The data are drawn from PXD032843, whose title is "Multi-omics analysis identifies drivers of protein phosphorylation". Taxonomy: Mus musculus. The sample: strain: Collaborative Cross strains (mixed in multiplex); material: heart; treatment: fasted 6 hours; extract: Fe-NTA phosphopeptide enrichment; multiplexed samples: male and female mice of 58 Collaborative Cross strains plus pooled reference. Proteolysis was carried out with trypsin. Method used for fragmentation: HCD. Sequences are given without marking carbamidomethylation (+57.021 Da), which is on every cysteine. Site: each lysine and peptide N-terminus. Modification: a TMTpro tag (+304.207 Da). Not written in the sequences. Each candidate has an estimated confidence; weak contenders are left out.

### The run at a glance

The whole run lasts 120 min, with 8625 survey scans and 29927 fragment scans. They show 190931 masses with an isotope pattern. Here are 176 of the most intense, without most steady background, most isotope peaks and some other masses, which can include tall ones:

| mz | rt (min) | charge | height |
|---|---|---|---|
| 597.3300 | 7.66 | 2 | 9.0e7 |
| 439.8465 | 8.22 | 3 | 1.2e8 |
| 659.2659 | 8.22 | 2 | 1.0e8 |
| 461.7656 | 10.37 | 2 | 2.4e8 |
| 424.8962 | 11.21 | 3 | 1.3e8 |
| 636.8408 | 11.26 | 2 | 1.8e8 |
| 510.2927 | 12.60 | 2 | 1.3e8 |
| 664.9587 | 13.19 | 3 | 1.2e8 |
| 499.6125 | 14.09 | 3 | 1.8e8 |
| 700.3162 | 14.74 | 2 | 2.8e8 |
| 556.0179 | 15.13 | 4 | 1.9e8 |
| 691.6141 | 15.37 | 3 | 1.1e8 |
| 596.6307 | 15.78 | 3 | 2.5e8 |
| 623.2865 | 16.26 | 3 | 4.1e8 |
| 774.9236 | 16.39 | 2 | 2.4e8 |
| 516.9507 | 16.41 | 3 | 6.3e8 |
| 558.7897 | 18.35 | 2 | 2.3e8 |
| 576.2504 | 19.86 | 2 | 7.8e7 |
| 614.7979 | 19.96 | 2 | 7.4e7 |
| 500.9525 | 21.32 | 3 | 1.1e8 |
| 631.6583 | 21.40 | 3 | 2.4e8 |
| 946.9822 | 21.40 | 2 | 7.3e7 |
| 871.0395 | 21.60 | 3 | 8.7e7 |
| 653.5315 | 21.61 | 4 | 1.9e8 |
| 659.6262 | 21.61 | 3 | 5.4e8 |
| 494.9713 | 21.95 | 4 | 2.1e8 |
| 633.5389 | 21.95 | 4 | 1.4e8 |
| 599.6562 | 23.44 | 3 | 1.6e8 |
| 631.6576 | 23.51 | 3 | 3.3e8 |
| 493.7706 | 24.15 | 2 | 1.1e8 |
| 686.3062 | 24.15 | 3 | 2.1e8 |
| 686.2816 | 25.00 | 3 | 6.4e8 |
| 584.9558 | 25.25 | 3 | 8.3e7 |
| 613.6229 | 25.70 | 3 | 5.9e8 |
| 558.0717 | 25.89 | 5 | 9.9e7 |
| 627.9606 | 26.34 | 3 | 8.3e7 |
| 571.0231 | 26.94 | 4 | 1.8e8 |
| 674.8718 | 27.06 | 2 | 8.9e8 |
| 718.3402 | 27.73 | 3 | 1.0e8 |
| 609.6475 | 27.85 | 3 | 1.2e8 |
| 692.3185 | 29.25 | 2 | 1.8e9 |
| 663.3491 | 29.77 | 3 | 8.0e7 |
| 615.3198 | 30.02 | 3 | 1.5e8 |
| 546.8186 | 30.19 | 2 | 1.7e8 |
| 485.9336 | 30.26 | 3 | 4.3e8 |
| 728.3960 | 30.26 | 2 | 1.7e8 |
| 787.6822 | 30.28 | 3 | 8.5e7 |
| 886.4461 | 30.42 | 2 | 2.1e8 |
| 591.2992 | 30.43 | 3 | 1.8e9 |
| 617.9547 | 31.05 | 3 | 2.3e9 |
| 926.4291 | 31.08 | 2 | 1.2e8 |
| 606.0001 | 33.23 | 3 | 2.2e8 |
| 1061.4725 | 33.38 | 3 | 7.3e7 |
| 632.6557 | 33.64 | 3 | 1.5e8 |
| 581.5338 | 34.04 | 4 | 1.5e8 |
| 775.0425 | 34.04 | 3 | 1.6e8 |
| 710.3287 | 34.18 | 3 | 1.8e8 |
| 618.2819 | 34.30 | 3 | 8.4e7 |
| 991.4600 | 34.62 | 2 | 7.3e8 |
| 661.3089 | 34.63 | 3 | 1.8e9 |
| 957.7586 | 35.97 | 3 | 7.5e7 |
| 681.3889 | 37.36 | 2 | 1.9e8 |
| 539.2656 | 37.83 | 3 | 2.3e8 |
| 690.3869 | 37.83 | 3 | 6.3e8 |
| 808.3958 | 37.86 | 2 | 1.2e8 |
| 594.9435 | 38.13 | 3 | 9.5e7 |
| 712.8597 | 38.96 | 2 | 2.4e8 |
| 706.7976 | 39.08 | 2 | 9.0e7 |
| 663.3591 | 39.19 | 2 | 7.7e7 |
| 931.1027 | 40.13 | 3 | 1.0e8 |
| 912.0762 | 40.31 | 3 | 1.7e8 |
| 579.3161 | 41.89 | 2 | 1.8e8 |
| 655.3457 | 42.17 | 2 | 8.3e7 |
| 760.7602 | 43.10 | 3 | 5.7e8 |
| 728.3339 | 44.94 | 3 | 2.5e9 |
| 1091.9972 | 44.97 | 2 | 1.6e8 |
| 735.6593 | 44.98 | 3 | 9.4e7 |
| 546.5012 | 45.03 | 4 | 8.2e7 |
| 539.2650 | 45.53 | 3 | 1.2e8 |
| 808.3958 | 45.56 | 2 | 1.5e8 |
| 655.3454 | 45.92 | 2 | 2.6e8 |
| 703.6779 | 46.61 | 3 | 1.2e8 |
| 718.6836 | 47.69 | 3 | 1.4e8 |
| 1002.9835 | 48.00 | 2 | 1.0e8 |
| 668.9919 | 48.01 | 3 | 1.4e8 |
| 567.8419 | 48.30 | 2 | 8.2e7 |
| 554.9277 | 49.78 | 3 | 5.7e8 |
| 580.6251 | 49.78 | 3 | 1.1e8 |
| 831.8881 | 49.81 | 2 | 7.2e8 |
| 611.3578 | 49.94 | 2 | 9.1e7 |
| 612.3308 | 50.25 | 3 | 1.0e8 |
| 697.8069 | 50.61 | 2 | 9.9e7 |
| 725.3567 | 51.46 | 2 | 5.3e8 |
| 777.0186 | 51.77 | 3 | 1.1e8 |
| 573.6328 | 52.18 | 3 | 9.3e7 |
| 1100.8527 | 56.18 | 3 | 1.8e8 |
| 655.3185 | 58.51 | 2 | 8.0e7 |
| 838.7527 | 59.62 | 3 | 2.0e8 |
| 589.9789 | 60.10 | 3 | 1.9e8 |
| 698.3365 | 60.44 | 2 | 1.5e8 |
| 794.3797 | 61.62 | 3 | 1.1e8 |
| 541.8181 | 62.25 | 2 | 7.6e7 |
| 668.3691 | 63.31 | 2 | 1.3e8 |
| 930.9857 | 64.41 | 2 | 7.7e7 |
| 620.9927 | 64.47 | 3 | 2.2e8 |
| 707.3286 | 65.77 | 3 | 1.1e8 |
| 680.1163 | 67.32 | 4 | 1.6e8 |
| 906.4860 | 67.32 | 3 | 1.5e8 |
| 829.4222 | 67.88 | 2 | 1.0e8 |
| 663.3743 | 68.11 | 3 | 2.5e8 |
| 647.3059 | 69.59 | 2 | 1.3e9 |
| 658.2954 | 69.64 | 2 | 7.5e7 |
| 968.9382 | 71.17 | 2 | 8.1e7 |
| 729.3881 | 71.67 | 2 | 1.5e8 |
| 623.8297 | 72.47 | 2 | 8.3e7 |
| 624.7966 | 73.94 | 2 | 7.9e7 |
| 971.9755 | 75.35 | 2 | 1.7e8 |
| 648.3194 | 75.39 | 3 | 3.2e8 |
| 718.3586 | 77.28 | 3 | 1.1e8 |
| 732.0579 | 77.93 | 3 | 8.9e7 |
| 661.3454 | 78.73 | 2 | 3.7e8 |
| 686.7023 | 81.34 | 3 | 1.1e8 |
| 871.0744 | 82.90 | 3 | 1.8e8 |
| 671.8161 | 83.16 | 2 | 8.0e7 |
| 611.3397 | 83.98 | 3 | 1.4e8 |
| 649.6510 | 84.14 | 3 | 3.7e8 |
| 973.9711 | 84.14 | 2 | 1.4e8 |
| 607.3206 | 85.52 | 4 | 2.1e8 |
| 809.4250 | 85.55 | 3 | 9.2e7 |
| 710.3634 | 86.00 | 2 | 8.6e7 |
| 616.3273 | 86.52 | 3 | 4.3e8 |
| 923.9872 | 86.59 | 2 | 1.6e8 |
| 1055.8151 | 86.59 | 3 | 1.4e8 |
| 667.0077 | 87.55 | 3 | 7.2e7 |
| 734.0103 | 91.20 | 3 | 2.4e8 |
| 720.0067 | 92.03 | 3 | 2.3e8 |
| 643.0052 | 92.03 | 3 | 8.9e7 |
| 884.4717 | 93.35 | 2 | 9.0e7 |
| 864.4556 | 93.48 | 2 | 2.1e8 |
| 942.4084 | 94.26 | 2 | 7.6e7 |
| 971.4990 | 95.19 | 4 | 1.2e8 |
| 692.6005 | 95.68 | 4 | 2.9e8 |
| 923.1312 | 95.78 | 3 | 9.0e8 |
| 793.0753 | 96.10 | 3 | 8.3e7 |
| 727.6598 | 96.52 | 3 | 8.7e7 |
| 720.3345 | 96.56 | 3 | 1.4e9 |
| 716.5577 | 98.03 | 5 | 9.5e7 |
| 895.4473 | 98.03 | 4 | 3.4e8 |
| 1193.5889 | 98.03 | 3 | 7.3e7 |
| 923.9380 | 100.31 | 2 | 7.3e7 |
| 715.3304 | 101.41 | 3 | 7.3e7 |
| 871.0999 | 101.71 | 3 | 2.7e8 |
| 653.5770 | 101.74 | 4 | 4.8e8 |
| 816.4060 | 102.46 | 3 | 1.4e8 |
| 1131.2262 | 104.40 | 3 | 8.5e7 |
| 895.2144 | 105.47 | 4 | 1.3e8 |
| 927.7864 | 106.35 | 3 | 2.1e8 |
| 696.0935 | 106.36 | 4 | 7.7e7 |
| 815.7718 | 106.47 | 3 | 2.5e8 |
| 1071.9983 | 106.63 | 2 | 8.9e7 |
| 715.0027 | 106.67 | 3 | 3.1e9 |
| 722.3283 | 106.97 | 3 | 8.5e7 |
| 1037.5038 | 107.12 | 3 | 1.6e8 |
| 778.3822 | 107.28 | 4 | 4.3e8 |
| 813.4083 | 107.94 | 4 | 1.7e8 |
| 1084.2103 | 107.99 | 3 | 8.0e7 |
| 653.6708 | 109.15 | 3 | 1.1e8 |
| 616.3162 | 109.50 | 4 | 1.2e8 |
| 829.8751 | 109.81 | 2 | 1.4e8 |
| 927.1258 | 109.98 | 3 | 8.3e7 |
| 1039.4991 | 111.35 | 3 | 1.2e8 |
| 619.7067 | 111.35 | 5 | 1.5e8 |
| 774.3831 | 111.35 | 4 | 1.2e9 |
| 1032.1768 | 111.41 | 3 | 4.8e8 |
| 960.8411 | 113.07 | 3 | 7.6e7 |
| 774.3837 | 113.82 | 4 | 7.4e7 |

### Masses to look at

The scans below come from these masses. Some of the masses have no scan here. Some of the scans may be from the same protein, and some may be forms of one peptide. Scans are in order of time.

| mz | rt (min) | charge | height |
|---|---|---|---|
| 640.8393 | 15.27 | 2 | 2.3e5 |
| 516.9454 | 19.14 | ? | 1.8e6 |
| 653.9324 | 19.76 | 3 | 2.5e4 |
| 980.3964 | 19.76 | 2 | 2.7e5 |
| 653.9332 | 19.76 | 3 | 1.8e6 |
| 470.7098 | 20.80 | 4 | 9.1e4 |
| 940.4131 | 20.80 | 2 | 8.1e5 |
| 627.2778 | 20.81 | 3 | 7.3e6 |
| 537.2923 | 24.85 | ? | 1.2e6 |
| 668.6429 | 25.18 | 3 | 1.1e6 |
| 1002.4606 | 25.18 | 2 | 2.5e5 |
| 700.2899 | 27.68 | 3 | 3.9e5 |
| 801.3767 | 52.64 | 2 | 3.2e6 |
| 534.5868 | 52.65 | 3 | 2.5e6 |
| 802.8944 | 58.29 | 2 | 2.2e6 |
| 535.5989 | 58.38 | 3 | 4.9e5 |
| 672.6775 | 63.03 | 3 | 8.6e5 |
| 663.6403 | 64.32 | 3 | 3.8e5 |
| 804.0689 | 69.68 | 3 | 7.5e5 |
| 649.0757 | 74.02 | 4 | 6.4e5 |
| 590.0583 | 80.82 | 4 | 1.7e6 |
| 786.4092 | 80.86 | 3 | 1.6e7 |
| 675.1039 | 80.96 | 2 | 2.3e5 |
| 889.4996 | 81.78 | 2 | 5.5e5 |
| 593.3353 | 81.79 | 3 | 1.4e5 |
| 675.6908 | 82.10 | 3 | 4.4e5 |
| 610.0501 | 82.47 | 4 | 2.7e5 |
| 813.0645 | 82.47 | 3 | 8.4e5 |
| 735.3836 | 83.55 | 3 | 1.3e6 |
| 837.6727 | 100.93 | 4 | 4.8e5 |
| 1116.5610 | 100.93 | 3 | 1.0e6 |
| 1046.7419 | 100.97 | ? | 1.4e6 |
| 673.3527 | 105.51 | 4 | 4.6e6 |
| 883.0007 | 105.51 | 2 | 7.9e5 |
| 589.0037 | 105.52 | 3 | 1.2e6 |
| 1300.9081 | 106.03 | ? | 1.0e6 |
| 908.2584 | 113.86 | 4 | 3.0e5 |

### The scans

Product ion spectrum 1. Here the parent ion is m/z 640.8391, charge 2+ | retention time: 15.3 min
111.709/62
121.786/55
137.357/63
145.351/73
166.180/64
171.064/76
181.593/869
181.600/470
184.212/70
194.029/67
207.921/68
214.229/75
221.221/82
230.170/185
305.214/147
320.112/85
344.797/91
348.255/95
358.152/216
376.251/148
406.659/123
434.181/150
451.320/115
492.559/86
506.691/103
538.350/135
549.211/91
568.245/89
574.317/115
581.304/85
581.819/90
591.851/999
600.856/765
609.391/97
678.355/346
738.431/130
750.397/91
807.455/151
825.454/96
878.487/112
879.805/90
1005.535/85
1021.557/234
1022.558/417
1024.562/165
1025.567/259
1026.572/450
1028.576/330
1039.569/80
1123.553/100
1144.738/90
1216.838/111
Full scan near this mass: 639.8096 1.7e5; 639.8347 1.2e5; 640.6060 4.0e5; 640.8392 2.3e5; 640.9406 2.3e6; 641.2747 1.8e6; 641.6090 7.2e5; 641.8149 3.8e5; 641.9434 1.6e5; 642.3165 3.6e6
Peptide call: unknown

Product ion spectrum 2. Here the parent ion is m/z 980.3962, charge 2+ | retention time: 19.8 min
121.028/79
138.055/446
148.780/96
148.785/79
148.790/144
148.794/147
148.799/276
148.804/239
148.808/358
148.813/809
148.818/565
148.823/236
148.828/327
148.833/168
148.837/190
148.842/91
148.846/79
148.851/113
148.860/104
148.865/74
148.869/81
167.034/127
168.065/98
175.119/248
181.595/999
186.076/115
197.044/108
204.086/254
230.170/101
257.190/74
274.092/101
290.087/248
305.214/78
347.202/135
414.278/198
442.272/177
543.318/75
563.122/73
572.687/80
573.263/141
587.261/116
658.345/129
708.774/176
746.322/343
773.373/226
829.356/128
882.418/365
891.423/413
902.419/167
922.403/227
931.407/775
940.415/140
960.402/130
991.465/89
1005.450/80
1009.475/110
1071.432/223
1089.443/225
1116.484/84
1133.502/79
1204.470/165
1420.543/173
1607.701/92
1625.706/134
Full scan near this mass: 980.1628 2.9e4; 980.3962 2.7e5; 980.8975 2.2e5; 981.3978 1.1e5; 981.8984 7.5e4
Peptide call: HTDDEMT(ph)GY(ph)VATR
Est. probability: 99%
Identified fragments:
| m/z | ion |
|---|---|
| 175.119 | y1 |
| 347.202 | y3 |
| 746.322 | y6 |
| 442.272 | b1 |
| 543.318 | b2 |
| 658.345 | b3 |
| 773.373 | b4 |
| 902.419 | b5 |
| 829.356 | y7-H3PO4 |
| 960.402 | y8-H3PO4 |
| 1089.443 | y9-H3PO4 |
| 1204.470 | y10-H3PO4 |
| 1420.543 | y12-H3PO4 |
| 1116.484 | b7-H3PO4 |
| 587.261 | b8-H3PO4++ |
| 708.774 | b9-H3PO4++ |
| 414.278 | a1 |
| 931.407 | parent-H3PO4++ |
| 305.214 | cleaved tag |

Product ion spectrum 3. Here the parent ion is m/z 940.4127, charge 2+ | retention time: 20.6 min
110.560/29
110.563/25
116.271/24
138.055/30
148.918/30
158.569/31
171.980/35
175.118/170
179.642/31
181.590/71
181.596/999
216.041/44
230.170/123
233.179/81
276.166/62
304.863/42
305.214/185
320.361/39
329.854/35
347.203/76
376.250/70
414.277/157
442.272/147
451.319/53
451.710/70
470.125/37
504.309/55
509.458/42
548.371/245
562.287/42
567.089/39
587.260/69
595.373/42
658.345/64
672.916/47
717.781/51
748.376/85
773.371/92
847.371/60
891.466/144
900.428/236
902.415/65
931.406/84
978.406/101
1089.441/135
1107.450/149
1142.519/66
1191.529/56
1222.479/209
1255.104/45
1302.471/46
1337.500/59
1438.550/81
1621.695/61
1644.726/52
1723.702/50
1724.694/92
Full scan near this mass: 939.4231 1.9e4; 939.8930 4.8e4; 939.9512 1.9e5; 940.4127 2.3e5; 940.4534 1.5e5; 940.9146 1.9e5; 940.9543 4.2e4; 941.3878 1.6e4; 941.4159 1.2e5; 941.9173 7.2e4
Compared with scan 2, the neutral mass is about 79.97 Da lighter. The peaks in common include scan 2's b1, b3, b4, b5, y1 and y3.
Peptide call: HTDDEMTGY(ph)VATR
Est. probability: 99%
Identified fragments:
| m/z | ion |
|---|---|
| 175.118 | y1 |
| 276.166 | y2 |
| 347.203 | y3 |
| 847.371 | y7 |
| 978.406 | y8 |
| 1107.450 | y9 |
| 1222.479 | y10 |
| 1337.500 | y11 |
| 1438.550 | y12 |
| 442.272 | b1 |
| 658.345 | b3 |
| 773.371 | b4 |
| 902.415 | b5 |
| 1191.529 | b8 |
| 717.781 | b9++ |
| 1089.441 | y9-H2O |
| 587.260 | b8-H2O++ |
| 414.277 | a1 |
| 931.406 | parent-H2O++ |
| 216.041 | imm Y(ph) |
| 305.214 | cleaved tag |

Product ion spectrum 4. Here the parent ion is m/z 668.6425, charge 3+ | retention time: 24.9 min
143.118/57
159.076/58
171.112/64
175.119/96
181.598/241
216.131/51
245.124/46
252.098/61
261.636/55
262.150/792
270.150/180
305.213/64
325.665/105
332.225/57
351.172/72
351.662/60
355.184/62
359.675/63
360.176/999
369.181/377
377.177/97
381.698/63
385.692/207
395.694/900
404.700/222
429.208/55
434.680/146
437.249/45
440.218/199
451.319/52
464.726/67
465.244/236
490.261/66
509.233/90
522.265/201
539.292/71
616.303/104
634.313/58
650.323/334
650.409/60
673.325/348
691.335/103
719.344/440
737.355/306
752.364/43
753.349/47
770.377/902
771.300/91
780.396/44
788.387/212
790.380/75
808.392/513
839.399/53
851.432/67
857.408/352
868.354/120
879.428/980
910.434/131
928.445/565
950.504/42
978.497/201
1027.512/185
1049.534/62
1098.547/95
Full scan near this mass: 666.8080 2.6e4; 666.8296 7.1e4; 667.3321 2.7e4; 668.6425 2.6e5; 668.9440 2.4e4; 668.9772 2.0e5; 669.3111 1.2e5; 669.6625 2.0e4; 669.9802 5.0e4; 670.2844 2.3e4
Peptide call: CGQSAAVASPGGS(ph)IDSR
Est. probability: 98%
Identified fragments:
| m/z | ion |
|---|---|
| 175.119 | y1 |
| 262.150 | y2 |
| 377.177 | y3 |
| 490.261 | y4 |
| 771.300 | y7 |
| 868.354 | y8 |
| 434.680 | y8++ |
| 465.244 | b1 |
| 522.265 | b2 |
| 650.323 | b3 |
| 737.355 | b4 |
| 808.392 | b5 |
| 879.428 | b6 |
| 978.497 | b7 |
| 1049.534 | b8 |
| 245.124 | y2-NH3 |
| 616.303 | y6-H3PO4 |
| 673.325 | y7-H3PO4 |
| 770.377 | y8-H3PO4 |
| 385.692 | y8-H3PO4++ |
| 857.408 | y9-H3PO4 |
| 429.208 | y9-H3PO4++ |
| 928.445 | y10-H3PO4 |
| 464.726 | y10-H3PO4++ |
| 1027.512 | y11-H3PO4 |
| 1098.547 | y12-H3PO4 |
| 719.344 | b4-H2O |
| 790.380 | b5-H2O |
| 437.249 | a1 |
| 780.396 | a5 |
| 851.432 | a6 |
| 950.504 | a7 |
| 143.118 | AV-CO internal |
| 159.076 | SA internal |
| 171.112 | AV internal |
| 305.213 | cleaved tag |

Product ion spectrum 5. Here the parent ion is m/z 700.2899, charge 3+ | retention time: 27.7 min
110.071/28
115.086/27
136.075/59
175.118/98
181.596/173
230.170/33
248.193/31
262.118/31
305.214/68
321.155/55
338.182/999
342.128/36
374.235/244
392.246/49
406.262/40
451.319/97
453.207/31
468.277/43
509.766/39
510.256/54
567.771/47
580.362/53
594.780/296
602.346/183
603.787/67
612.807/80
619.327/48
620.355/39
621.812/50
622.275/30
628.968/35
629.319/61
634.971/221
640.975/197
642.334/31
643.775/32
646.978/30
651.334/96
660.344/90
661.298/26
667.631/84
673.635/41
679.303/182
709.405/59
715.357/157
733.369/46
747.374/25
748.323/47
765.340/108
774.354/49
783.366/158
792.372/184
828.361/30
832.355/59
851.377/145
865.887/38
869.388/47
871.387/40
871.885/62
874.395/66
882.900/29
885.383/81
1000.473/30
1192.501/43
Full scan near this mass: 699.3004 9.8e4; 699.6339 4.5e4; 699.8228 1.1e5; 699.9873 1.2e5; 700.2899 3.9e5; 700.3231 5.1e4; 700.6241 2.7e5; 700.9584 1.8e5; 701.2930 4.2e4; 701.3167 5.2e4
Peptide call: S(ph)PEDFRHS(ph)PEDYR
Est. probability: 99%
Identified fragments:
| m/z | ion |
|---|---|
| 175.118 | y1 |
| 338.182 | y2 |
| 453.207 | y3 |
| 679.303 | y5 |
| 321.155 | y2-NH3 |
| 661.298 | y5-H2O |
| 748.323 | y6-H3PO4 |
| 885.383 | y7-H3PO4 |
| 594.780 | y9-H3PO4++ |
| 765.340 | y12-H3PO4++ |
| 715.357 | b4-H3PO4 |
| 509.766 | b6-H3PO4++ |
| 832.355 | b11-H3PO4++ |
| 667.631 | parent-H3PO4+++ |
| 342.128 | PED internal |
| 110.071 | imm H |
| 136.075 | imm Y |
| 305.214 | cleaved tag |

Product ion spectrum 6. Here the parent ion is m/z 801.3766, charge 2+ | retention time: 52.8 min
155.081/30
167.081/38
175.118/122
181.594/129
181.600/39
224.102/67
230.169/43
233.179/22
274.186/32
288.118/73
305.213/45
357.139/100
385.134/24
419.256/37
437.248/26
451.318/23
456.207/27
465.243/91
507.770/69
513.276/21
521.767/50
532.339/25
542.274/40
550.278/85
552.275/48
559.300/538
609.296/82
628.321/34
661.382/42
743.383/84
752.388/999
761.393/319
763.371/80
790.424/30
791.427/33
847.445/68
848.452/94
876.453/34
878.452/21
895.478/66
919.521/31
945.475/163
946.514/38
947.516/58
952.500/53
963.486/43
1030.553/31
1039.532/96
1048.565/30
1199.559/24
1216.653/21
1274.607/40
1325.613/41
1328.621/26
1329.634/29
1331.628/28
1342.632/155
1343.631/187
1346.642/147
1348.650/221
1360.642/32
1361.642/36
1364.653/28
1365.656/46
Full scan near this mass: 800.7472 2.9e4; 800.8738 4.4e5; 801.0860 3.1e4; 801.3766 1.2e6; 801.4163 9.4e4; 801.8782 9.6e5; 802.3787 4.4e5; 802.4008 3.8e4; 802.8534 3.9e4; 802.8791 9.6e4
Peptide call: CSGPGLS(ph)PGMVR
Est. probability: 99%
Identified fragments:
| m/z | ion |
|---|---|
| 175.118 | y1 |
| 274.186 | y2 |
| 559.300 | y5 |
| 465.243 | b1 |
| 552.275 | b2 |
| 609.296 | b3 |
| 763.371 | b5 |
| 876.453 | b6 |
| 542.274 | y5-NH3 |
| 628.321 | y6-H3PO4 |
| 895.478 | y9-H3PO4 |
| 952.500 | y10-H3PO4 |
| 1039.532 | y11-H3PO4 |
| 945.475 | b7-H3PO4 |
| 437.248 | a1 |
| 752.388 | parent-H3PO4++ |
| 155.081 | GP internal |
| 305.213 | cleaved tag |

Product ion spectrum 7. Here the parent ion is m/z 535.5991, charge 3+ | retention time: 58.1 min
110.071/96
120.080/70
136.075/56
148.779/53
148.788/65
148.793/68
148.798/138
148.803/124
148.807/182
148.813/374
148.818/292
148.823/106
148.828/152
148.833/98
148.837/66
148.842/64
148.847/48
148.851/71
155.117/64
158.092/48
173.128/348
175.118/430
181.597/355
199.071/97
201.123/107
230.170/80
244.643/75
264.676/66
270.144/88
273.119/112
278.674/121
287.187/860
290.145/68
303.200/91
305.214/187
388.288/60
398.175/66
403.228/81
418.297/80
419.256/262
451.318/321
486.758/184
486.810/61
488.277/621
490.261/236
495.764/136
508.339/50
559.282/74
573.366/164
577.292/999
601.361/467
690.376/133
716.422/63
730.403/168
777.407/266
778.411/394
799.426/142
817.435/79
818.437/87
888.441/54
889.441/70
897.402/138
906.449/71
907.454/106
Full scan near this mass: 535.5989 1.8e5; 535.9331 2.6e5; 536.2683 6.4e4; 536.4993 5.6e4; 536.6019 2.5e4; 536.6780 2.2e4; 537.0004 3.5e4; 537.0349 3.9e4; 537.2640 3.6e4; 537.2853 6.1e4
Peptide call: NS(ph)LESISSIDR
Est. probability: 99%
Identified fragments:
| m/z | ion |
|---|---|
| 175.118 | y1 |
| 290.145 | y2 |
| 403.228 | y3 |
| 490.261 | y4 |
| 577.292 | y5 |
| 690.376 | y6 |
| 777.407 | y7 |
| 906.449 | y8 |
| 419.256 | b1 |
| 158.092 | y1-NH3 |
| 273.119 | y2-NH3 |
| 559.282 | y5-H2O |
| 888.441 | y8-H2O |
| 488.277 | b2-H3PO4 |
| 601.361 | b3-H3PO4 |
| 730.403 | b4-H3PO4 |
| 817.435 | b5-H3PO4 |
| 897.402 | b5-H2O |
| 305.214 | cleaved tag |

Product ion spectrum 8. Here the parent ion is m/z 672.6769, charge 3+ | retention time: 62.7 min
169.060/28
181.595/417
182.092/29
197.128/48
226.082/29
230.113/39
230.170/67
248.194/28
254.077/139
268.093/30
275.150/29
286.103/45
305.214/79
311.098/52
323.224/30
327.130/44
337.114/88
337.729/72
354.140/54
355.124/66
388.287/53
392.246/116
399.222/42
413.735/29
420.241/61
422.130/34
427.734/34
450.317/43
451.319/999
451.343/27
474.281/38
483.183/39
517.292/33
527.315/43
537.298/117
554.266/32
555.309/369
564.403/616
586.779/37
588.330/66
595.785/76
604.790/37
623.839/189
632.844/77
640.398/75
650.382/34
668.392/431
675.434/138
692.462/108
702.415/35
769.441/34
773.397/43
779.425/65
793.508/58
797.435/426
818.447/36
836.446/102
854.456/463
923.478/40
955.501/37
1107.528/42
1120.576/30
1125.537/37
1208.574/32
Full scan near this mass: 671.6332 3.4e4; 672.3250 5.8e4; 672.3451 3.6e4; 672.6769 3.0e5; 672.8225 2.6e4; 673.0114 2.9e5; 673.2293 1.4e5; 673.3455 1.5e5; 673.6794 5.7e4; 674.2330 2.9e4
Peptide call: SYLEGSS(ph)DTQLK
Est. probability: 60%
Not ruled out: SYLEGS(ph)SDTQLK 35%
The fragments leave the site open.
Identified fragments (top candidate):
| m/z | ion |
|---|---|
| 451.319 | y1 |
| 564.403 | y2 |
| 692.462 | y3 |
| 793.508 | y4 |
| 392.246 | b1 |
| 555.309 | b2 |
| 668.392 | b3 |
| 797.435 | b4 |
| 854.456 | b5 |
| 675.434 | y3-NH3 |
| 537.298 | b2-H2O |
| 650.382 | b3-H2O |
| 779.425 | b4-H2O |
| 836.446 | b5-H2O |
| 923.478 | b6-H2O |
| 1125.537 | b8-H3PO4 |
| 527.315 | a2 |
| 640.398 | a3 |
| 769.441 | a4 |
| 230.113 | TQ internal |
| 305.214 | cleaved tag |

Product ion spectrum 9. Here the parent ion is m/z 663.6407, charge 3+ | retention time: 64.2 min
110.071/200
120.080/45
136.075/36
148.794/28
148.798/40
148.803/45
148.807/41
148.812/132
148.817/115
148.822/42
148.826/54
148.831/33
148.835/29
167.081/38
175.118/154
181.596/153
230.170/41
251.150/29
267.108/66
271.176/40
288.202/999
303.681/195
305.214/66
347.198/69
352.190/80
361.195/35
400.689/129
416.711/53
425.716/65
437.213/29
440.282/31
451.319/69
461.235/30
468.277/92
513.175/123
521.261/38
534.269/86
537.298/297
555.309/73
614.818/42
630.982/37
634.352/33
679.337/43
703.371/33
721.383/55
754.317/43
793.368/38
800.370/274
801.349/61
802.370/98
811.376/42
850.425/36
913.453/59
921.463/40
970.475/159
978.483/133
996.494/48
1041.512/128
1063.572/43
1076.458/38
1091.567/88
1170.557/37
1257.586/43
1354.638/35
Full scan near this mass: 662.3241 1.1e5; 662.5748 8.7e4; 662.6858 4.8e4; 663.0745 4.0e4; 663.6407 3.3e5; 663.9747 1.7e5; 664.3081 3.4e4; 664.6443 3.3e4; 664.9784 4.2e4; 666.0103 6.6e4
Peptide call: YS(ph)PSEAGLHEMDIR
Est. probability: 98%
Identified fragments:
| m/z | ion |
|---|---|
| 175.118 | y1 |
| 288.202 | y2 |
| 534.269 | y4 |
| 800.370 | y6 |
| 400.689 | y6++ |
| 913.453 | y7 |
| 970.475 | y8 |
| 1041.512 | y9 |
| 521.261 | y9++ |
| 1170.557 | y10 |
| 1257.586 | y11 |
| 1354.638 | y12 |
| 468.277 | b1 |
| 1076.458 | b7 |
| 271.176 | y2-NH3 |
| 537.298 | b2-H3PO4 |
| 634.352 | b3-H3PO4 |
| 721.383 | b4-H3PO4 |
| 801.349 | b4-H2O |
| 850.425 | b5-H3PO4 |
| 921.463 | b6-H3PO4 |
| 978.483 | b7-H3PO4 |
| 1091.567 | b8-H3PO4 |
| 614.818 | b9-H3PO4++ |
| 679.337 | b10-H3PO4++ |
| 802.370 | b12-H3PO4++ |
| 440.282 | a1 |
| 630.982 | parent-H3PO4+++ |
| 251.150 | LH internal |
| 267.108 | HE internal |
| 437.213 | GLHE internal |
| 513.175 | HEMD internal |
| 110.071 | imm H |
| 136.075 | imm Y |
| 305.214 | cleaved tag |

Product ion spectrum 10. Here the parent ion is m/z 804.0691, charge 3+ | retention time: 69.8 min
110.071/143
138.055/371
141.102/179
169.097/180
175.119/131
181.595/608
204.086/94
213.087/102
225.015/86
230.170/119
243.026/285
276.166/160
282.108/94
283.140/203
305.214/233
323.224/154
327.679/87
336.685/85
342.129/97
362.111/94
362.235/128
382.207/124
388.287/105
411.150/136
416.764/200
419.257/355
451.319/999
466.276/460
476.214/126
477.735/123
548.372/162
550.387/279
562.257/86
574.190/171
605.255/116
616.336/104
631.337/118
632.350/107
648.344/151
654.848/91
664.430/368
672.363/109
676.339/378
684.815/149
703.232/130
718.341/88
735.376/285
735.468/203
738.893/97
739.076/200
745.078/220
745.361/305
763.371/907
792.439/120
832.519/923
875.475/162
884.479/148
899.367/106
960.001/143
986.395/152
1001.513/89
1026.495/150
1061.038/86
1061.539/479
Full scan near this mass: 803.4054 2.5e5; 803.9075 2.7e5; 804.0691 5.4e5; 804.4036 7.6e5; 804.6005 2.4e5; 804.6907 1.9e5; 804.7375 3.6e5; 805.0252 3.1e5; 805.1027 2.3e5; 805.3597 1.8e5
Peptide call: GGPCSPPS(ph)PDELPANVK
Est. probability: 98%
Identified fragments:
| m/z | ion |
|---|---|
| 451.319 | y1 |
| 550.387 | y2 |
| 664.430 | y3 |
| 735.468 | y4 |
| 832.519 | y5 |
| 416.764 | y5++ |
| 362.235 | b1 |
| 419.257 | b2 |
| 676.339 | b4 |
| 763.371 | b5 |
| 745.361 | b5-H2O |
| 1026.495 | b8-H3PO4 |
| 648.344 | a4 |
| 735.376 | a5 |
| 283.140 | PAN internal |
| 342.129 | PDE internal |
| 362.111 | PPS(ph) internal |
| 382.207 | PANV internal |
| 574.190 | PPS(ph)PD internal |
| 703.232 | PPS(ph)PDE internal |
| 305.214 | cleaved tag |

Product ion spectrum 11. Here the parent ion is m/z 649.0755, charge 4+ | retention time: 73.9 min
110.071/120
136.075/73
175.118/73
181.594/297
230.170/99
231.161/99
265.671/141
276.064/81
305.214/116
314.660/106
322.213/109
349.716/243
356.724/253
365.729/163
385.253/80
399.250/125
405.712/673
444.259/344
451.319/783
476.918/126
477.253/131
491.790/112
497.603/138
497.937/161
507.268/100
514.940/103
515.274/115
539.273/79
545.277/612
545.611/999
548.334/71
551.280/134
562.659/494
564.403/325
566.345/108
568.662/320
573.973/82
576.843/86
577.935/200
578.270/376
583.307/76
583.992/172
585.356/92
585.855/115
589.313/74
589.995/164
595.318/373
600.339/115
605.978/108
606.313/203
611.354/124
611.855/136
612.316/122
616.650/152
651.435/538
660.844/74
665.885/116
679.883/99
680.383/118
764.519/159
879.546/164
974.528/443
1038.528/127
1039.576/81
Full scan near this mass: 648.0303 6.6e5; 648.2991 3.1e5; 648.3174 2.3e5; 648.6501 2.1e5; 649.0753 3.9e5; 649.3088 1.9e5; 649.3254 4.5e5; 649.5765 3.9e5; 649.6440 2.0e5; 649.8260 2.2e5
Peptide call: RAPS(ph)VANIGS(ph)HCDLSLK
Est. probability: 99%
Identified fragments:
| m/z | ion |
|---|---|
| 451.319 | y1 |
| 564.403 | y2 |
| 651.435 | y3 |
| 764.519 | y4 |
| 879.546 | y5 |
| 1039.576 | y6 |
| 231.161 | b1++ |
| 349.716 | b4-H3PO4++ |
| 399.250 | b5-H3PO4++ |
| 491.790 | b7-H3PO4++ |
| 548.334 | b8-H3PO4++ |
| 576.843 | b9-H3PO4++ |
| 110.071 | imm H |
| 305.214 | cleaved tag |

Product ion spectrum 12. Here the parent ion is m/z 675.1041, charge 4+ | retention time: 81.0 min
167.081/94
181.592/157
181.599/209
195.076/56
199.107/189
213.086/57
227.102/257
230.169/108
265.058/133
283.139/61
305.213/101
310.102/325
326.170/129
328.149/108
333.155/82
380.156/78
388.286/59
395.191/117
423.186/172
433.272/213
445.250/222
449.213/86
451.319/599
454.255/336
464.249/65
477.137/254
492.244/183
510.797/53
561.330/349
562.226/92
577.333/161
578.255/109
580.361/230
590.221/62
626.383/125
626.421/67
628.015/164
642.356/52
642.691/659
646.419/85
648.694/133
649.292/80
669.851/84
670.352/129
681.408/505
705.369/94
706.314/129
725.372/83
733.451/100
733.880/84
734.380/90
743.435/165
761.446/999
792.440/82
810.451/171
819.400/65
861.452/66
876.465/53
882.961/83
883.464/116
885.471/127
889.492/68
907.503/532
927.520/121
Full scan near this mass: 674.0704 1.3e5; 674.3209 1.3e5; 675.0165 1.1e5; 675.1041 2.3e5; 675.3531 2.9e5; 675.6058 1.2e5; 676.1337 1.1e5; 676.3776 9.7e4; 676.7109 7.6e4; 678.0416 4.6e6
Peptide call: QQLSPS(ph)PGQEAGILPETEK
Est. probability: 95%
Not ruled out: QQLS(ph)PSPGQEAGILPETEK 5%
The fragments leave the site open.
Identified fragments (top candidate):
| m/z | ion |
|---|---|
| 451.319 | y1 |
| 580.361 | y2 |
| 681.408 | y3 |
| 810.451 | y4 |
| 907.503 | y5 |
| 454.255 | y5++ |
| 510.797 | y6++ |
| 433.272 | b1 |
| 561.330 | b2 |
| 761.446 | b4 |
| 792.440 | y4-H2O |
| 889.492 | y5-H2O |
| 445.250 | y5-H2O++ |
| 743.435 | b4-H2O |
| 927.520 | b6-H3PO4 |
| 646.419 | a3 |
| 733.451 | a4 |
| 199.107 | PE-CO internal |
| 227.102 | PE internal |
| 265.058 | PS(ph) internal |
| 283.139 | PGQ internal |
| 328.149 | PET internal |
| 305.213 | cleaved tag |

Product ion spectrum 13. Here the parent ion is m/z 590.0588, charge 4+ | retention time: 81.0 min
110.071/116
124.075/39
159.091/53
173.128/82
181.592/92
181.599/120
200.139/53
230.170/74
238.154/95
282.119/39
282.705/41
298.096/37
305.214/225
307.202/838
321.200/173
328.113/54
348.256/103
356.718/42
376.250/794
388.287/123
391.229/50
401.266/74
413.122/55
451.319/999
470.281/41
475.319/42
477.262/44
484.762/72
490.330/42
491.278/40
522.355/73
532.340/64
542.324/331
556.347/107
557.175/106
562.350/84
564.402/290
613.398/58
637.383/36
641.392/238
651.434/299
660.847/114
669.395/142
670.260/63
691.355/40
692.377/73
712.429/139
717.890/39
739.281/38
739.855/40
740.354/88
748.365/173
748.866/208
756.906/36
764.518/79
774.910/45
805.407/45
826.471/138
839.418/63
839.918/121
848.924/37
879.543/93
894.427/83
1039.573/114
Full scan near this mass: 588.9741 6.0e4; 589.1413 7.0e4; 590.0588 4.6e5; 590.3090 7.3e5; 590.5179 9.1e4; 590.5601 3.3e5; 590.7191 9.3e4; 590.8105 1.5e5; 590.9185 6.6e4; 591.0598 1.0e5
Compared with scan 11, this peptide measures about 236.07 Da lighter. Recurring here: scan 11's y1, y2, y3, y4, y5 and y6.
Peptide call: APS(ph)VANIGSHCDLSLK
Est. probability: 99%
Identified fragments:
| m/z | ion |
|---|---|
| 451.319 | y1 |
| 564.402 | y2 |
| 282.705 | y2++ |
| 651.434 | y3 |
| 764.518 | y4 |
| 879.543 | y5 |
| 1039.573 | y6 |
| 660.847 | y9++ |
| 376.250 | b1 |
| 542.324 | b3-H3PO4 |
| 641.392 | b4-H3PO4 |
| 712.429 | b5-H3PO4 |
| 826.471 | b6-H3PO4 |
| 748.365 | b12-H3PO4++ |
| 348.256 | a1 |
| 282.119 | GSH internal |
| 298.096 | HC internal |
| 413.122 | HCD internal |
| 110.071 | imm H |
| 305.214 | cleaved tag |
| 748.866 | b12-H3PO4++ M+1 |

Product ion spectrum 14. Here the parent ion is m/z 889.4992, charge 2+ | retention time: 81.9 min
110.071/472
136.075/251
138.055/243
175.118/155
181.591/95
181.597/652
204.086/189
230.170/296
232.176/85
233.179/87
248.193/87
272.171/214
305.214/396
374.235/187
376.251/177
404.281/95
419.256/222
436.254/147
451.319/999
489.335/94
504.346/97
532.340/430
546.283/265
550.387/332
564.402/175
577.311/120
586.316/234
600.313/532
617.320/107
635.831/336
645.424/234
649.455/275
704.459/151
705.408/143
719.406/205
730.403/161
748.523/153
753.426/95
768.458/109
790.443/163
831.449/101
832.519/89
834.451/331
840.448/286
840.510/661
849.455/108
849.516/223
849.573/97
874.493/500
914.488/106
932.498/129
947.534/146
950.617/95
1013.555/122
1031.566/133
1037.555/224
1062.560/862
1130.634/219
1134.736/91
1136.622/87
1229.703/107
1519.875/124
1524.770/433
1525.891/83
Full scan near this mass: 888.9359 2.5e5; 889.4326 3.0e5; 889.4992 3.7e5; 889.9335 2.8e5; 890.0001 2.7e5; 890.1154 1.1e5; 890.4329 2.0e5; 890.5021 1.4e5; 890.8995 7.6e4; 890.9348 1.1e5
Peptide call: S(ph)GDALTTVVVK
Est. probability: 99%
Identified fragments:
| m/z | ion |
|---|---|
| 451.319 | y1 |
| 550.387 | y2 |
| 649.455 | y3 |
| 748.523 | y4 |
| 849.573 | y5 |
| 950.617 | y6 |
| 1134.736 | y8 |
| 546.283 | b3-H3PO4 |
| 617.320 | b4-H3PO4 |
| 730.403 | b5-H3PO4 |
| 831.449 | b6-H3PO4 |
| 932.498 | b7-H3PO4 |
| 1031.566 | b8-H3PO4 |
| 1130.634 | b9-H3PO4 |
| 1229.703 | b10-H3PO4 |
| 840.510 | parent-H3PO4++ |
| 305.214 | cleaved tag |

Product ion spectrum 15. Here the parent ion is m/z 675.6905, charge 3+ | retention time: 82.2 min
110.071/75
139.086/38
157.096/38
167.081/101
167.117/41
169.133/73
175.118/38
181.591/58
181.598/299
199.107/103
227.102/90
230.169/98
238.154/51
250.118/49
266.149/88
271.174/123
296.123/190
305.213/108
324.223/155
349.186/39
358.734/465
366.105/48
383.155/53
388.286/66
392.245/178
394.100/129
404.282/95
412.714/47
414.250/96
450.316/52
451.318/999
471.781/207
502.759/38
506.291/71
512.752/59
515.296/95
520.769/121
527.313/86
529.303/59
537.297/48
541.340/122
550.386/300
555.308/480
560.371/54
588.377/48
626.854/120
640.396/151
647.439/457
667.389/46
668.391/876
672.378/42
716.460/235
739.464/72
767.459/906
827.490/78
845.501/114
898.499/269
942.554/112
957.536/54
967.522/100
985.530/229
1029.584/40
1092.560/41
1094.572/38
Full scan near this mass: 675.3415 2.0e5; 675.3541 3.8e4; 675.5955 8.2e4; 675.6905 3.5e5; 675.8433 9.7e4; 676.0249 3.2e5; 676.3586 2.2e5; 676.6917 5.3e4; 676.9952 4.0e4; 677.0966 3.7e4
Peptide call: SYIVMSPES(ph)PVK
Est. probability: 99%
Identified fragments:
| m/z | ion |
|---|---|
| 451.318 | y1 |
| 550.386 | y2 |
| 647.439 | y3 |
| 324.223 | y3++ |
| 520.769 | y6++ |
| 392.245 | b1 |
| 555.308 | b2 |
| 668.391 | b3 |
| 767.459 | b4 |
| 898.499 | b5 |
| 985.530 | b6 |
| 716.460 | y4-H3PO4 |
| 358.734 | y4-H3PO4++ |
| 845.501 | y5-H3PO4 |
| 942.554 | y6-H3PO4 |
| 471.781 | y6-H3PO4++ |
| 1029.584 | y7-H3PO4 |
| 515.296 | y7-H3PO4++ |
| 537.297 | b2-H2O |
| 967.522 | b6-H2O |
| 527.313 | a2 |
| 640.396 | a3 |
| 739.464 | a4 |
| 957.536 | a6 |
| 199.107 | PE-CO internal |
| 227.102 | PE internal |
| 394.100 | PES(ph) internal |
| 305.213 | cleaved tag |

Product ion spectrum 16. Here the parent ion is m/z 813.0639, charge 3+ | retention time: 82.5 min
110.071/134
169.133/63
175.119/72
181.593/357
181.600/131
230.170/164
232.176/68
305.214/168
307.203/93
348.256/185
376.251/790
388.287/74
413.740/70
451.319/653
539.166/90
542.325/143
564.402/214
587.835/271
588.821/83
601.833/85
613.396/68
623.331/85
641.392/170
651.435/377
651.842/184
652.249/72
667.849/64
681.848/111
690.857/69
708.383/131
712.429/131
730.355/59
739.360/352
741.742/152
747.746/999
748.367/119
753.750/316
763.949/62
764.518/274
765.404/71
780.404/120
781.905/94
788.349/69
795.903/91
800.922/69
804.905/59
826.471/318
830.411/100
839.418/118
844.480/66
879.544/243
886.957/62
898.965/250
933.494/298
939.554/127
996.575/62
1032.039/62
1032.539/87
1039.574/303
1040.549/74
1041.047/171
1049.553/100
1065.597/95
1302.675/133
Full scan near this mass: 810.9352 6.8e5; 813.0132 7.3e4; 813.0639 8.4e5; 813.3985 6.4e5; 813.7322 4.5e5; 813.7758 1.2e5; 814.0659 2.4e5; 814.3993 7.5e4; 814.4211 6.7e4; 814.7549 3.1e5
Against scan 13, this peptide measures about 79.96 Da heavier. Recurring here: that scan's b1, y1, y2, y3, y4, y5 and y6.
Peptide call: APS(ph)VANIGS(ph)HCDLSLK
Est. probability: 99%
Identified fragments:
| m/z | ion |
|---|---|
| 451.319 | y1 |
| 564.402 | y2 |
| 651.435 | y3 |
| 764.518 | y4 |
| 879.544 | y5 |
| 1039.574 | y6 |
| 588.821 | y7++ |
| 376.251 | b1 |
| 623.331 | y8-H3PO4++ |
| 1302.675 | y9-H3PO4 |
| 651.842 | y9-H3PO4++ |
| 708.383 | y10-H3PO4++ |
| 748.367 | y10-H2O++ |
| 765.404 | y11-H3PO4++ |
| 800.922 | y12-H3PO4++ |
| 542.325 | b3-H3PO4 |
| 641.392 | b4-H3PO4 |
| 712.429 | b5-H3PO4 |
| 826.471 | b6-H3PO4 |
| 939.554 | b7-H3PO4 |
| 996.575 | b8-H3PO4 |
| 788.349 | b12-H3PO4++ |
| 348.256 | a1 |
| 780.404 | parent-H3PO4+++ |
| 110.071 | imm H |
| 305.214 | cleaved tag |

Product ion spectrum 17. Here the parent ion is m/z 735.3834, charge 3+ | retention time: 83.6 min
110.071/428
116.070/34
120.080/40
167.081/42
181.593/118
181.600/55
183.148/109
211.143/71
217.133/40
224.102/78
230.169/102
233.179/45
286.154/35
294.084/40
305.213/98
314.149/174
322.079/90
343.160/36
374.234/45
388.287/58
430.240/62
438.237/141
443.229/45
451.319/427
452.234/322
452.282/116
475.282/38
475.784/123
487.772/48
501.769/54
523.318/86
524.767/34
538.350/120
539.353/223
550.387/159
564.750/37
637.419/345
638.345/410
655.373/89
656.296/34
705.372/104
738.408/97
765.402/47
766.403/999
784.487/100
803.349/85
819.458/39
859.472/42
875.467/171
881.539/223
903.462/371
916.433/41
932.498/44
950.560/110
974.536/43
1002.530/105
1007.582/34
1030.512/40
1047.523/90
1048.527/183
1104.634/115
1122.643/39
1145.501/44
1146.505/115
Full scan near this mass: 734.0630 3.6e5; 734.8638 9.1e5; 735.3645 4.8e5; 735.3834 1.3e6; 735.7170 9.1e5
Peptide call: FADQHVPGS(ph)PFSVK
Est. probability: 99%
Identified fragments:
| m/z | ion |
|---|---|
| 451.319 | y1 |
| 550.387 | y2 |
| 637.419 | y3 |
| 784.487 | y4 |
| 881.539 | y5 |
| 1048.527 | y6 |
| 524.767 | y6++ |
| 452.282 | b1 |
| 523.318 | b2 |
| 638.345 | b3 |
| 766.403 | b4 |
| 903.462 | b5 |
| 452.234 | b5++ |
| 1002.530 | b6 |
| 501.769 | b6++ |
| 950.560 | y6-H3PO4 |
| 475.784 | y6-H3PO4++ |
| 1007.582 | y7-H3PO4 |
| 1104.634 | y8-H3PO4 |
| 443.229 | b5-H2O++ |
| 738.408 | a4 |
| 875.467 | a5 |
| 974.536 | a6 |
| 322.079 | PGS(ph) internal |
| 110.071 | imm H |
| 120.080 | imm F |
| 305.213 | cleaved tag |

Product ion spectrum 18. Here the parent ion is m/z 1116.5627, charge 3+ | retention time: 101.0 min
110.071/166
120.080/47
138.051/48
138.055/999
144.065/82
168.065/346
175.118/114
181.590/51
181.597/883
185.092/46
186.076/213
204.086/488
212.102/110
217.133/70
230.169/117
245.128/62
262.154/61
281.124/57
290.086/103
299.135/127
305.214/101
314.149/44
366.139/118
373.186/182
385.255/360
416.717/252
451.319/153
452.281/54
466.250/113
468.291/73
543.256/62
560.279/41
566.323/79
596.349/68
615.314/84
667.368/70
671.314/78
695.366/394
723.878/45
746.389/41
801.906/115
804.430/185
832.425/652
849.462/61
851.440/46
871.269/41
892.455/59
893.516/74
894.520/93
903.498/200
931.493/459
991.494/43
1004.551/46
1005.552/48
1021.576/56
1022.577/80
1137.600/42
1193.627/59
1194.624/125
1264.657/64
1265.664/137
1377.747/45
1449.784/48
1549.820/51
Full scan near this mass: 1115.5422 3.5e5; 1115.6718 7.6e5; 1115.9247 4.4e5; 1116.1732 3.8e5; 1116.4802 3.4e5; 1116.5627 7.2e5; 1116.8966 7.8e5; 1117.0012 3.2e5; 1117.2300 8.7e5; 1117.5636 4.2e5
Peptide call: FGGEHVPNSPFQVTALAGDQPTVQT(ph)PLR
Est. probability: 99%
Identified fragments:
| m/z | ion |
|---|---|
| 175.118 | y1 |
| 385.255 | y3 |
| 991.494 | y8 |
| 560.279 | y9++ |
| 452.281 | b1 |
| 566.323 | b3 |
| 695.366 | b4 |
| 832.425 | b5 |
| 416.717 | b5++ |
| 931.493 | b6 |
| 466.250 | b6++ |
| 615.314 | b9++ |
| 468.291 | y4-H3PO4 |
| 596.349 | y5-H3PO4 |
| 893.516 | y8-H3PO4 |
| 1021.576 | y9-H3PO4 |
| 1193.627 | y11-H3PO4 |
| 1264.657 | y12-H3PO4 |
| 1377.747 | y13-H3PO4 |
| 1549.820 | y15-H3PO4 |
| 892.455 | b14-H2O++ |
| 667.368 | a4 |
| 804.430 | a5 |
| 903.498 | a6 |
| 281.124 | PNS-H2O internal |
| 299.135 | PNS internal |
| 373.186 | PFQ internal |
| 543.256 | PNSPF internal |
| 671.314 | PNSPFQ internal |
| 110.071 | imm H |
| 120.080 | imm F |
| 305.214 | cleaved tag |

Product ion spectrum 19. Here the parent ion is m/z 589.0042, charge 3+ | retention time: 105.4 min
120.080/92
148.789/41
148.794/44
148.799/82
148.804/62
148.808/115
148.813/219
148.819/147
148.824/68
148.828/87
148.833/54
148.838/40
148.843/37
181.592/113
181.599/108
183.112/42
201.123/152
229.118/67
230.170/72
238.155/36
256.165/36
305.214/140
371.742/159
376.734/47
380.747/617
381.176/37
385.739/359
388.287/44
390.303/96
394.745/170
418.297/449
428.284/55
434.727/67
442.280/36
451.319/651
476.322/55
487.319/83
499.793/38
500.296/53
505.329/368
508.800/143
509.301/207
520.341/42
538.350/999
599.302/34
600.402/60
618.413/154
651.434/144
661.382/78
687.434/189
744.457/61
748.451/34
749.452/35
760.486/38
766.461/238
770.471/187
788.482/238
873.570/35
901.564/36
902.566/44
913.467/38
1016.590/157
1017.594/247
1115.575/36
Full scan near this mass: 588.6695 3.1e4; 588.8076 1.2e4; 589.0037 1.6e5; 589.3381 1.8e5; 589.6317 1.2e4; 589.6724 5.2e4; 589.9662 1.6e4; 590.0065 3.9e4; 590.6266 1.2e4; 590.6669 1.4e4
Peptide call: ISLS(ph)TLDLSK
Est. probability: 80%
Not ruled out: ISLST(ph)LDLSK 15%
The fragments leave the site open.
Identified fragments (top candidate):
| m/z | ion |
|---|---|
| 451.319 | y1 |
| 538.350 | y2 |
| 651.434 | y3 |
| 766.461 | y4 |
| 418.297 | b1 |
| 505.329 | b2 |
| 618.413 | b3 |
| 520.341 | y2-H2O |
| 748.451 | y4-H2O |
| 487.319 | b2-H2O |
| 600.402 | b3-H2O |
| 687.434 | b4-H3PO4 |
| 788.482 | b5-H3PO4 |
| 901.564 | b6-H3PO4 |
| 1016.590 | b7-H3PO4 |
| 390.303 | a1 |
| 183.112 | SL-H2O internal |
| 201.123 | SL internal |
| 229.118 | LD internal |
| 305.214 | cleaved tag |

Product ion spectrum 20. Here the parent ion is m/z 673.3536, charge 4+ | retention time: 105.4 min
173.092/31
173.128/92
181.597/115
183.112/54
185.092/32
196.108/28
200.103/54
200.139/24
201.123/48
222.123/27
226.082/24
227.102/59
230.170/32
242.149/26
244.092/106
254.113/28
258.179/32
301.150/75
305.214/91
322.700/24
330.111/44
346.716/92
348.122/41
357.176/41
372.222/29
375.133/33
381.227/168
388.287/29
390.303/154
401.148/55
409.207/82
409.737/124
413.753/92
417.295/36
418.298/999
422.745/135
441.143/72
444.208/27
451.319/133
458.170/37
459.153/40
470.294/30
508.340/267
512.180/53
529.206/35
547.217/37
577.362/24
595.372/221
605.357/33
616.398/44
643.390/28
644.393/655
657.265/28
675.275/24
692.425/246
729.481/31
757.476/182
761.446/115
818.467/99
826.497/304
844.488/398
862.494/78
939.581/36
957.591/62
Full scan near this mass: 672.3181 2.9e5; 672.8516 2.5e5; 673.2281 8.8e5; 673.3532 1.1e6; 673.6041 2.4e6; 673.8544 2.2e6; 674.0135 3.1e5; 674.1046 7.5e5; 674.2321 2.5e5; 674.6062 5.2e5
Peptide call: IPEISIQDMTAQVTS(ph)PSGK
Est. probability: 98%
Identified fragments:
| m/z | ion |
|---|---|
| 451.319 | y1 |
| 508.340 | y2 |
| 595.372 | y3 |
| 692.425 | y4 |
| 346.716 | y4++ |
| 418.298 | b1 |
| 644.393 | b3 |
| 757.476 | b4 |
| 957.591 | b6 |
| 577.362 | y3-H2O |
| 761.446 | y5-H3PO4 |
| 381.227 | y5-H3PO4++ |
| 862.494 | y6-H3PO4 |
| 826.497 | b5-H2O |
| 939.581 | b6-H2O |
| 390.303 | a1 |
| 616.398 | a3 |
| 729.481 | a4 |
| 173.092 | TA internal |
| 173.128 | IS-CO internal |
| 183.112 | IS-H2O internal |
| 185.092 | PS internal |
| 200.103 | AQ internal |
| 201.123 | IS internal |
| 227.102 | PE internal |
| 242.149 | IQ internal |
| 244.092 | QD internal |
| 301.150 | TAQ internal |
| 330.111 | DMT-H2O internal |
| 348.122 | DMT internal |
| 357.176 | IQD internal |
| 375.133 | QDM internal |
| 444.208 | SIQD internal |
| 305.214 | cleaved tag |

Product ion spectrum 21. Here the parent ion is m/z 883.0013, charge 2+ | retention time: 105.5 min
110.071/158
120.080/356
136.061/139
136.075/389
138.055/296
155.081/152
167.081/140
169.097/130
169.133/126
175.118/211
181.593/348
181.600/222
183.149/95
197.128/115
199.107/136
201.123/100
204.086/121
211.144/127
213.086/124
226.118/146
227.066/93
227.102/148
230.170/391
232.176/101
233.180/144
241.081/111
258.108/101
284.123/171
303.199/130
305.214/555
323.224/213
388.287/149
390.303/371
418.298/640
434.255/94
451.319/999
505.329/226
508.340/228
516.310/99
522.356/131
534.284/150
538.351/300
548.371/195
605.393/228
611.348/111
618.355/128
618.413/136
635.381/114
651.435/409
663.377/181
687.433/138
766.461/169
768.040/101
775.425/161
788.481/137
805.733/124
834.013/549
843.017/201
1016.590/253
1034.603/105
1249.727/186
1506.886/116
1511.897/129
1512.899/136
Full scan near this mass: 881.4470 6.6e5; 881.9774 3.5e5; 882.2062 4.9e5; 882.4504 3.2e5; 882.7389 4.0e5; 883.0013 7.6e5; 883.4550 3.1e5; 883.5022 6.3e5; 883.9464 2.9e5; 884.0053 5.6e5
Peptide call: ISLS(ph)TLDLSK
Est. probability: 85%
Not ruled out: ISLST(ph)LDLSK 15%
The fragments leave the site open.
Identified fragments (top candidate):
| m/z | ion |
|---|---|
| 451.319 | y1 |
| 538.351 | y2 |
| 651.435 | y3 |
| 766.461 | y4 |
| 418.298 | b1 |
| 505.329 | b2 |
| 618.413 | b3 |
| 1249.727 | y9-H3PO4 |
| 687.433 | b4-H3PO4 |
| 788.481 | b5-H3PO4 |
| 1016.590 | b7-H3PO4 |
| 390.303 | a1 |
| 834.013 | parent-H3PO4++ |
| 305.214 | cleaved tag |

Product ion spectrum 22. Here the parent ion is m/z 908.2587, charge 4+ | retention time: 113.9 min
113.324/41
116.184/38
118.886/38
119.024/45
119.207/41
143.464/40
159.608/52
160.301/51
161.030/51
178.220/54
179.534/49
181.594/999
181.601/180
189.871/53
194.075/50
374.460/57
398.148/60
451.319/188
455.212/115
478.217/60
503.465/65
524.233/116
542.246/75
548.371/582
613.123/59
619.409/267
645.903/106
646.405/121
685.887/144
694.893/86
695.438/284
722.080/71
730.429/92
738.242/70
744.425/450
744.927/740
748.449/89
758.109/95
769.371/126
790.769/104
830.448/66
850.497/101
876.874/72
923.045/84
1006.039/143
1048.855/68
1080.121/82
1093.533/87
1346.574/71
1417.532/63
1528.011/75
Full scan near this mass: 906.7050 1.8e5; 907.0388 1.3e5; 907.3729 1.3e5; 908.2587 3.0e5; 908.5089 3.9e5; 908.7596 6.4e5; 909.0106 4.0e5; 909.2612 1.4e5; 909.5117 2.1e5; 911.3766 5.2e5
Peptide call: KLSNGS(ph)IVPLEDSLNLIEVATEAPK
Est. probability: 50%
Not ruled out: KLS(ph)NGSIVPLEDSLNLIEVATEAPK 40%
The fragments leave the site open.
Identified fragments (top candidate):
| m/z | ion |
|---|---|
| 451.319 | y1 |
| 548.371 | y2 |
| 619.409 | y3 |
| 748.449 | y4 |
| 744.927 | y11++ |
| 694.893 | b7++ |
| 744.425 | b8++ |
| 645.903 | b7-H3PO4++ |
| 685.887 | b7-H2O++ |
| 695.438 | b8-H3PO4++ |
| 1006.039 | b13-H2O++ |
| 455.212 | PLED internal |
| 542.246 | PLEDS internal |
| 646.405 | b7-H3PO4++ M+1 |

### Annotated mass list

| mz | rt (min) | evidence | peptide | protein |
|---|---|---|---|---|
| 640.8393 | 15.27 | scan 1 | unknown | - |
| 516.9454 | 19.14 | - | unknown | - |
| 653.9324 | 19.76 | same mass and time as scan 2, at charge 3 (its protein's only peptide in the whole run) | HTDDEMT(ph)GY(ph)VATR | Mapk14 (rests on one peptide) |
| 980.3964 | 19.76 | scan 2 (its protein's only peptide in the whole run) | HTDDEMT(ph)GY(ph)VATR | Mapk14 (rests on one peptide) |
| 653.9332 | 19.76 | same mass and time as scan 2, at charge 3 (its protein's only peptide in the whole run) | HTDDEMT(ph)GY(ph)VATR | Mapk14 (rests on one peptide) |
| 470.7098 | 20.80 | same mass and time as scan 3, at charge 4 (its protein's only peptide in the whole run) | HTDDEMTGY(ph)VATR | Mapk14 (rests on one peptide) |
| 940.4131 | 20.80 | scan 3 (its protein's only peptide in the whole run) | HTDDEMTGY(ph)VATR | Mapk14 (rests on one peptide) |
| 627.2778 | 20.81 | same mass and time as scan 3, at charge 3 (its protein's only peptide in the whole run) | HTDDEMTGY(ph)VATR | Mapk14 (rests on one peptide) |
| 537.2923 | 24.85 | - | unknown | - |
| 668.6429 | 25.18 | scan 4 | CGQSAAVASPGGS(ph)IDSR | Flna |
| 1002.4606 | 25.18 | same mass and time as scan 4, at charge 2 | CGQSAAVASPGGS(ph)IDSR | Flna |
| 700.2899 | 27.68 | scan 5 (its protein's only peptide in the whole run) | S(ph)PEDFRHS(ph)PEDYR | Rbm12b1 (or a close relative) (rests on one peptide) |
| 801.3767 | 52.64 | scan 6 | CSGPGLS(ph)PGMVR | Flna |
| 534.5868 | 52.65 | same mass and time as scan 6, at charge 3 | CSGPGLS(ph)PGMVR | Flna |
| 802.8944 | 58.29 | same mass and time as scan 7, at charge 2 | NS(ph)LESISSIDR | Scrib |
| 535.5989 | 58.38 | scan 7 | NS(ph)LESISSIDR | Scrib |
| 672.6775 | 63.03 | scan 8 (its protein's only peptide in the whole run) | SYLEGSS(ph)DTQLK (site uncertain) | Ddx20 (rests on one peptide) |
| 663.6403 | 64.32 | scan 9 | YS(ph)PSEAGLHEMDIR | Flna |
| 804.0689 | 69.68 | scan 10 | GGPCSPPS(ph)PDELPANVK | Scrib |
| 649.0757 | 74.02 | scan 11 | RAPS(ph)VANIGS(ph)HCDLSLK | Flna |
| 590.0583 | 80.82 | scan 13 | APS(ph)VANIGSHCDLSLK | Flna |
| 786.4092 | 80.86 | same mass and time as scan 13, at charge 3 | APS(ph)VANIGSHCDLSLK | Flna |
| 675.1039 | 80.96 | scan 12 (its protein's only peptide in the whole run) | QQLSPS(ph)PGQEAGILPETEK (site uncertain) | Cpeb4 (rests on one peptide) |
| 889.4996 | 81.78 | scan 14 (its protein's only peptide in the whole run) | S(ph)GDALTTVVVK | Snip1 (rests on one peptide) |
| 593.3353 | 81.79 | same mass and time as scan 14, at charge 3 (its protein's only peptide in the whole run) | S(ph)GDALTTVVVK | Snip1 (rests on one peptide) |
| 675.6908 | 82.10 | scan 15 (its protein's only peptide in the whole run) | SYIVMSPES(ph)PVK | Zbtb44 (rests on one peptide) |
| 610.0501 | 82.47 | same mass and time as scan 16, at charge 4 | APS(ph)VANIGS(ph)HCDLSLK | Flna |
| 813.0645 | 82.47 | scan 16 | APS(ph)VANIGS(ph)HCDLSLK | Flna |
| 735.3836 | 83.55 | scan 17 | FADQHVPGS(ph)PFSVK | Flna |
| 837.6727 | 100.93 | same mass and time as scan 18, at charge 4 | FGGEHVPNSPFQVTALAGDQPTVQT(ph)PLR | Flna |
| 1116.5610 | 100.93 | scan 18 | FGGEHVPNSPFQVTALAGDQPTVQT(ph)PLR | Flna |
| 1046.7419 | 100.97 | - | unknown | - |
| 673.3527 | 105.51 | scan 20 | IPEISIQDMTAQVTS(ph)PSGK | Flna |
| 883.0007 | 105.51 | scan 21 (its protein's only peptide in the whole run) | ISLS(ph)TLDLSK (site uncertain) | Coq4 (rests on one peptide) |
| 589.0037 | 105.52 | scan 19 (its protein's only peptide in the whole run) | ISLS(ph)TLDLSK (site uncertain) | Coq4 (rests on one peptide) |
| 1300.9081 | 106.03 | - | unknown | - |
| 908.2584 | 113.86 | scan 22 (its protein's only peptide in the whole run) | KLSNGS(ph)IVPLEDSLNLIEVATEAPK (site uncertain) | Phlpp2 (rests on one peptide) |

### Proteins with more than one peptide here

- Scans 4, 6, 9, 11, 13, 16, 17, 18 and 20: 8 peptides of Filamin-A (Flna, Q8BTM8). These scans cover residues 8-24, 1453-1464, 1726-1753, 1832-1845, 2120-2133 and 2149-2184 of its 2647 residues.
- Scans 7 and 10: 2 peptides of Protein scribble homolog (Scrib, Q80U72). These scans cover residues 1205-1215 and 1313-1329 of its 1665 residues.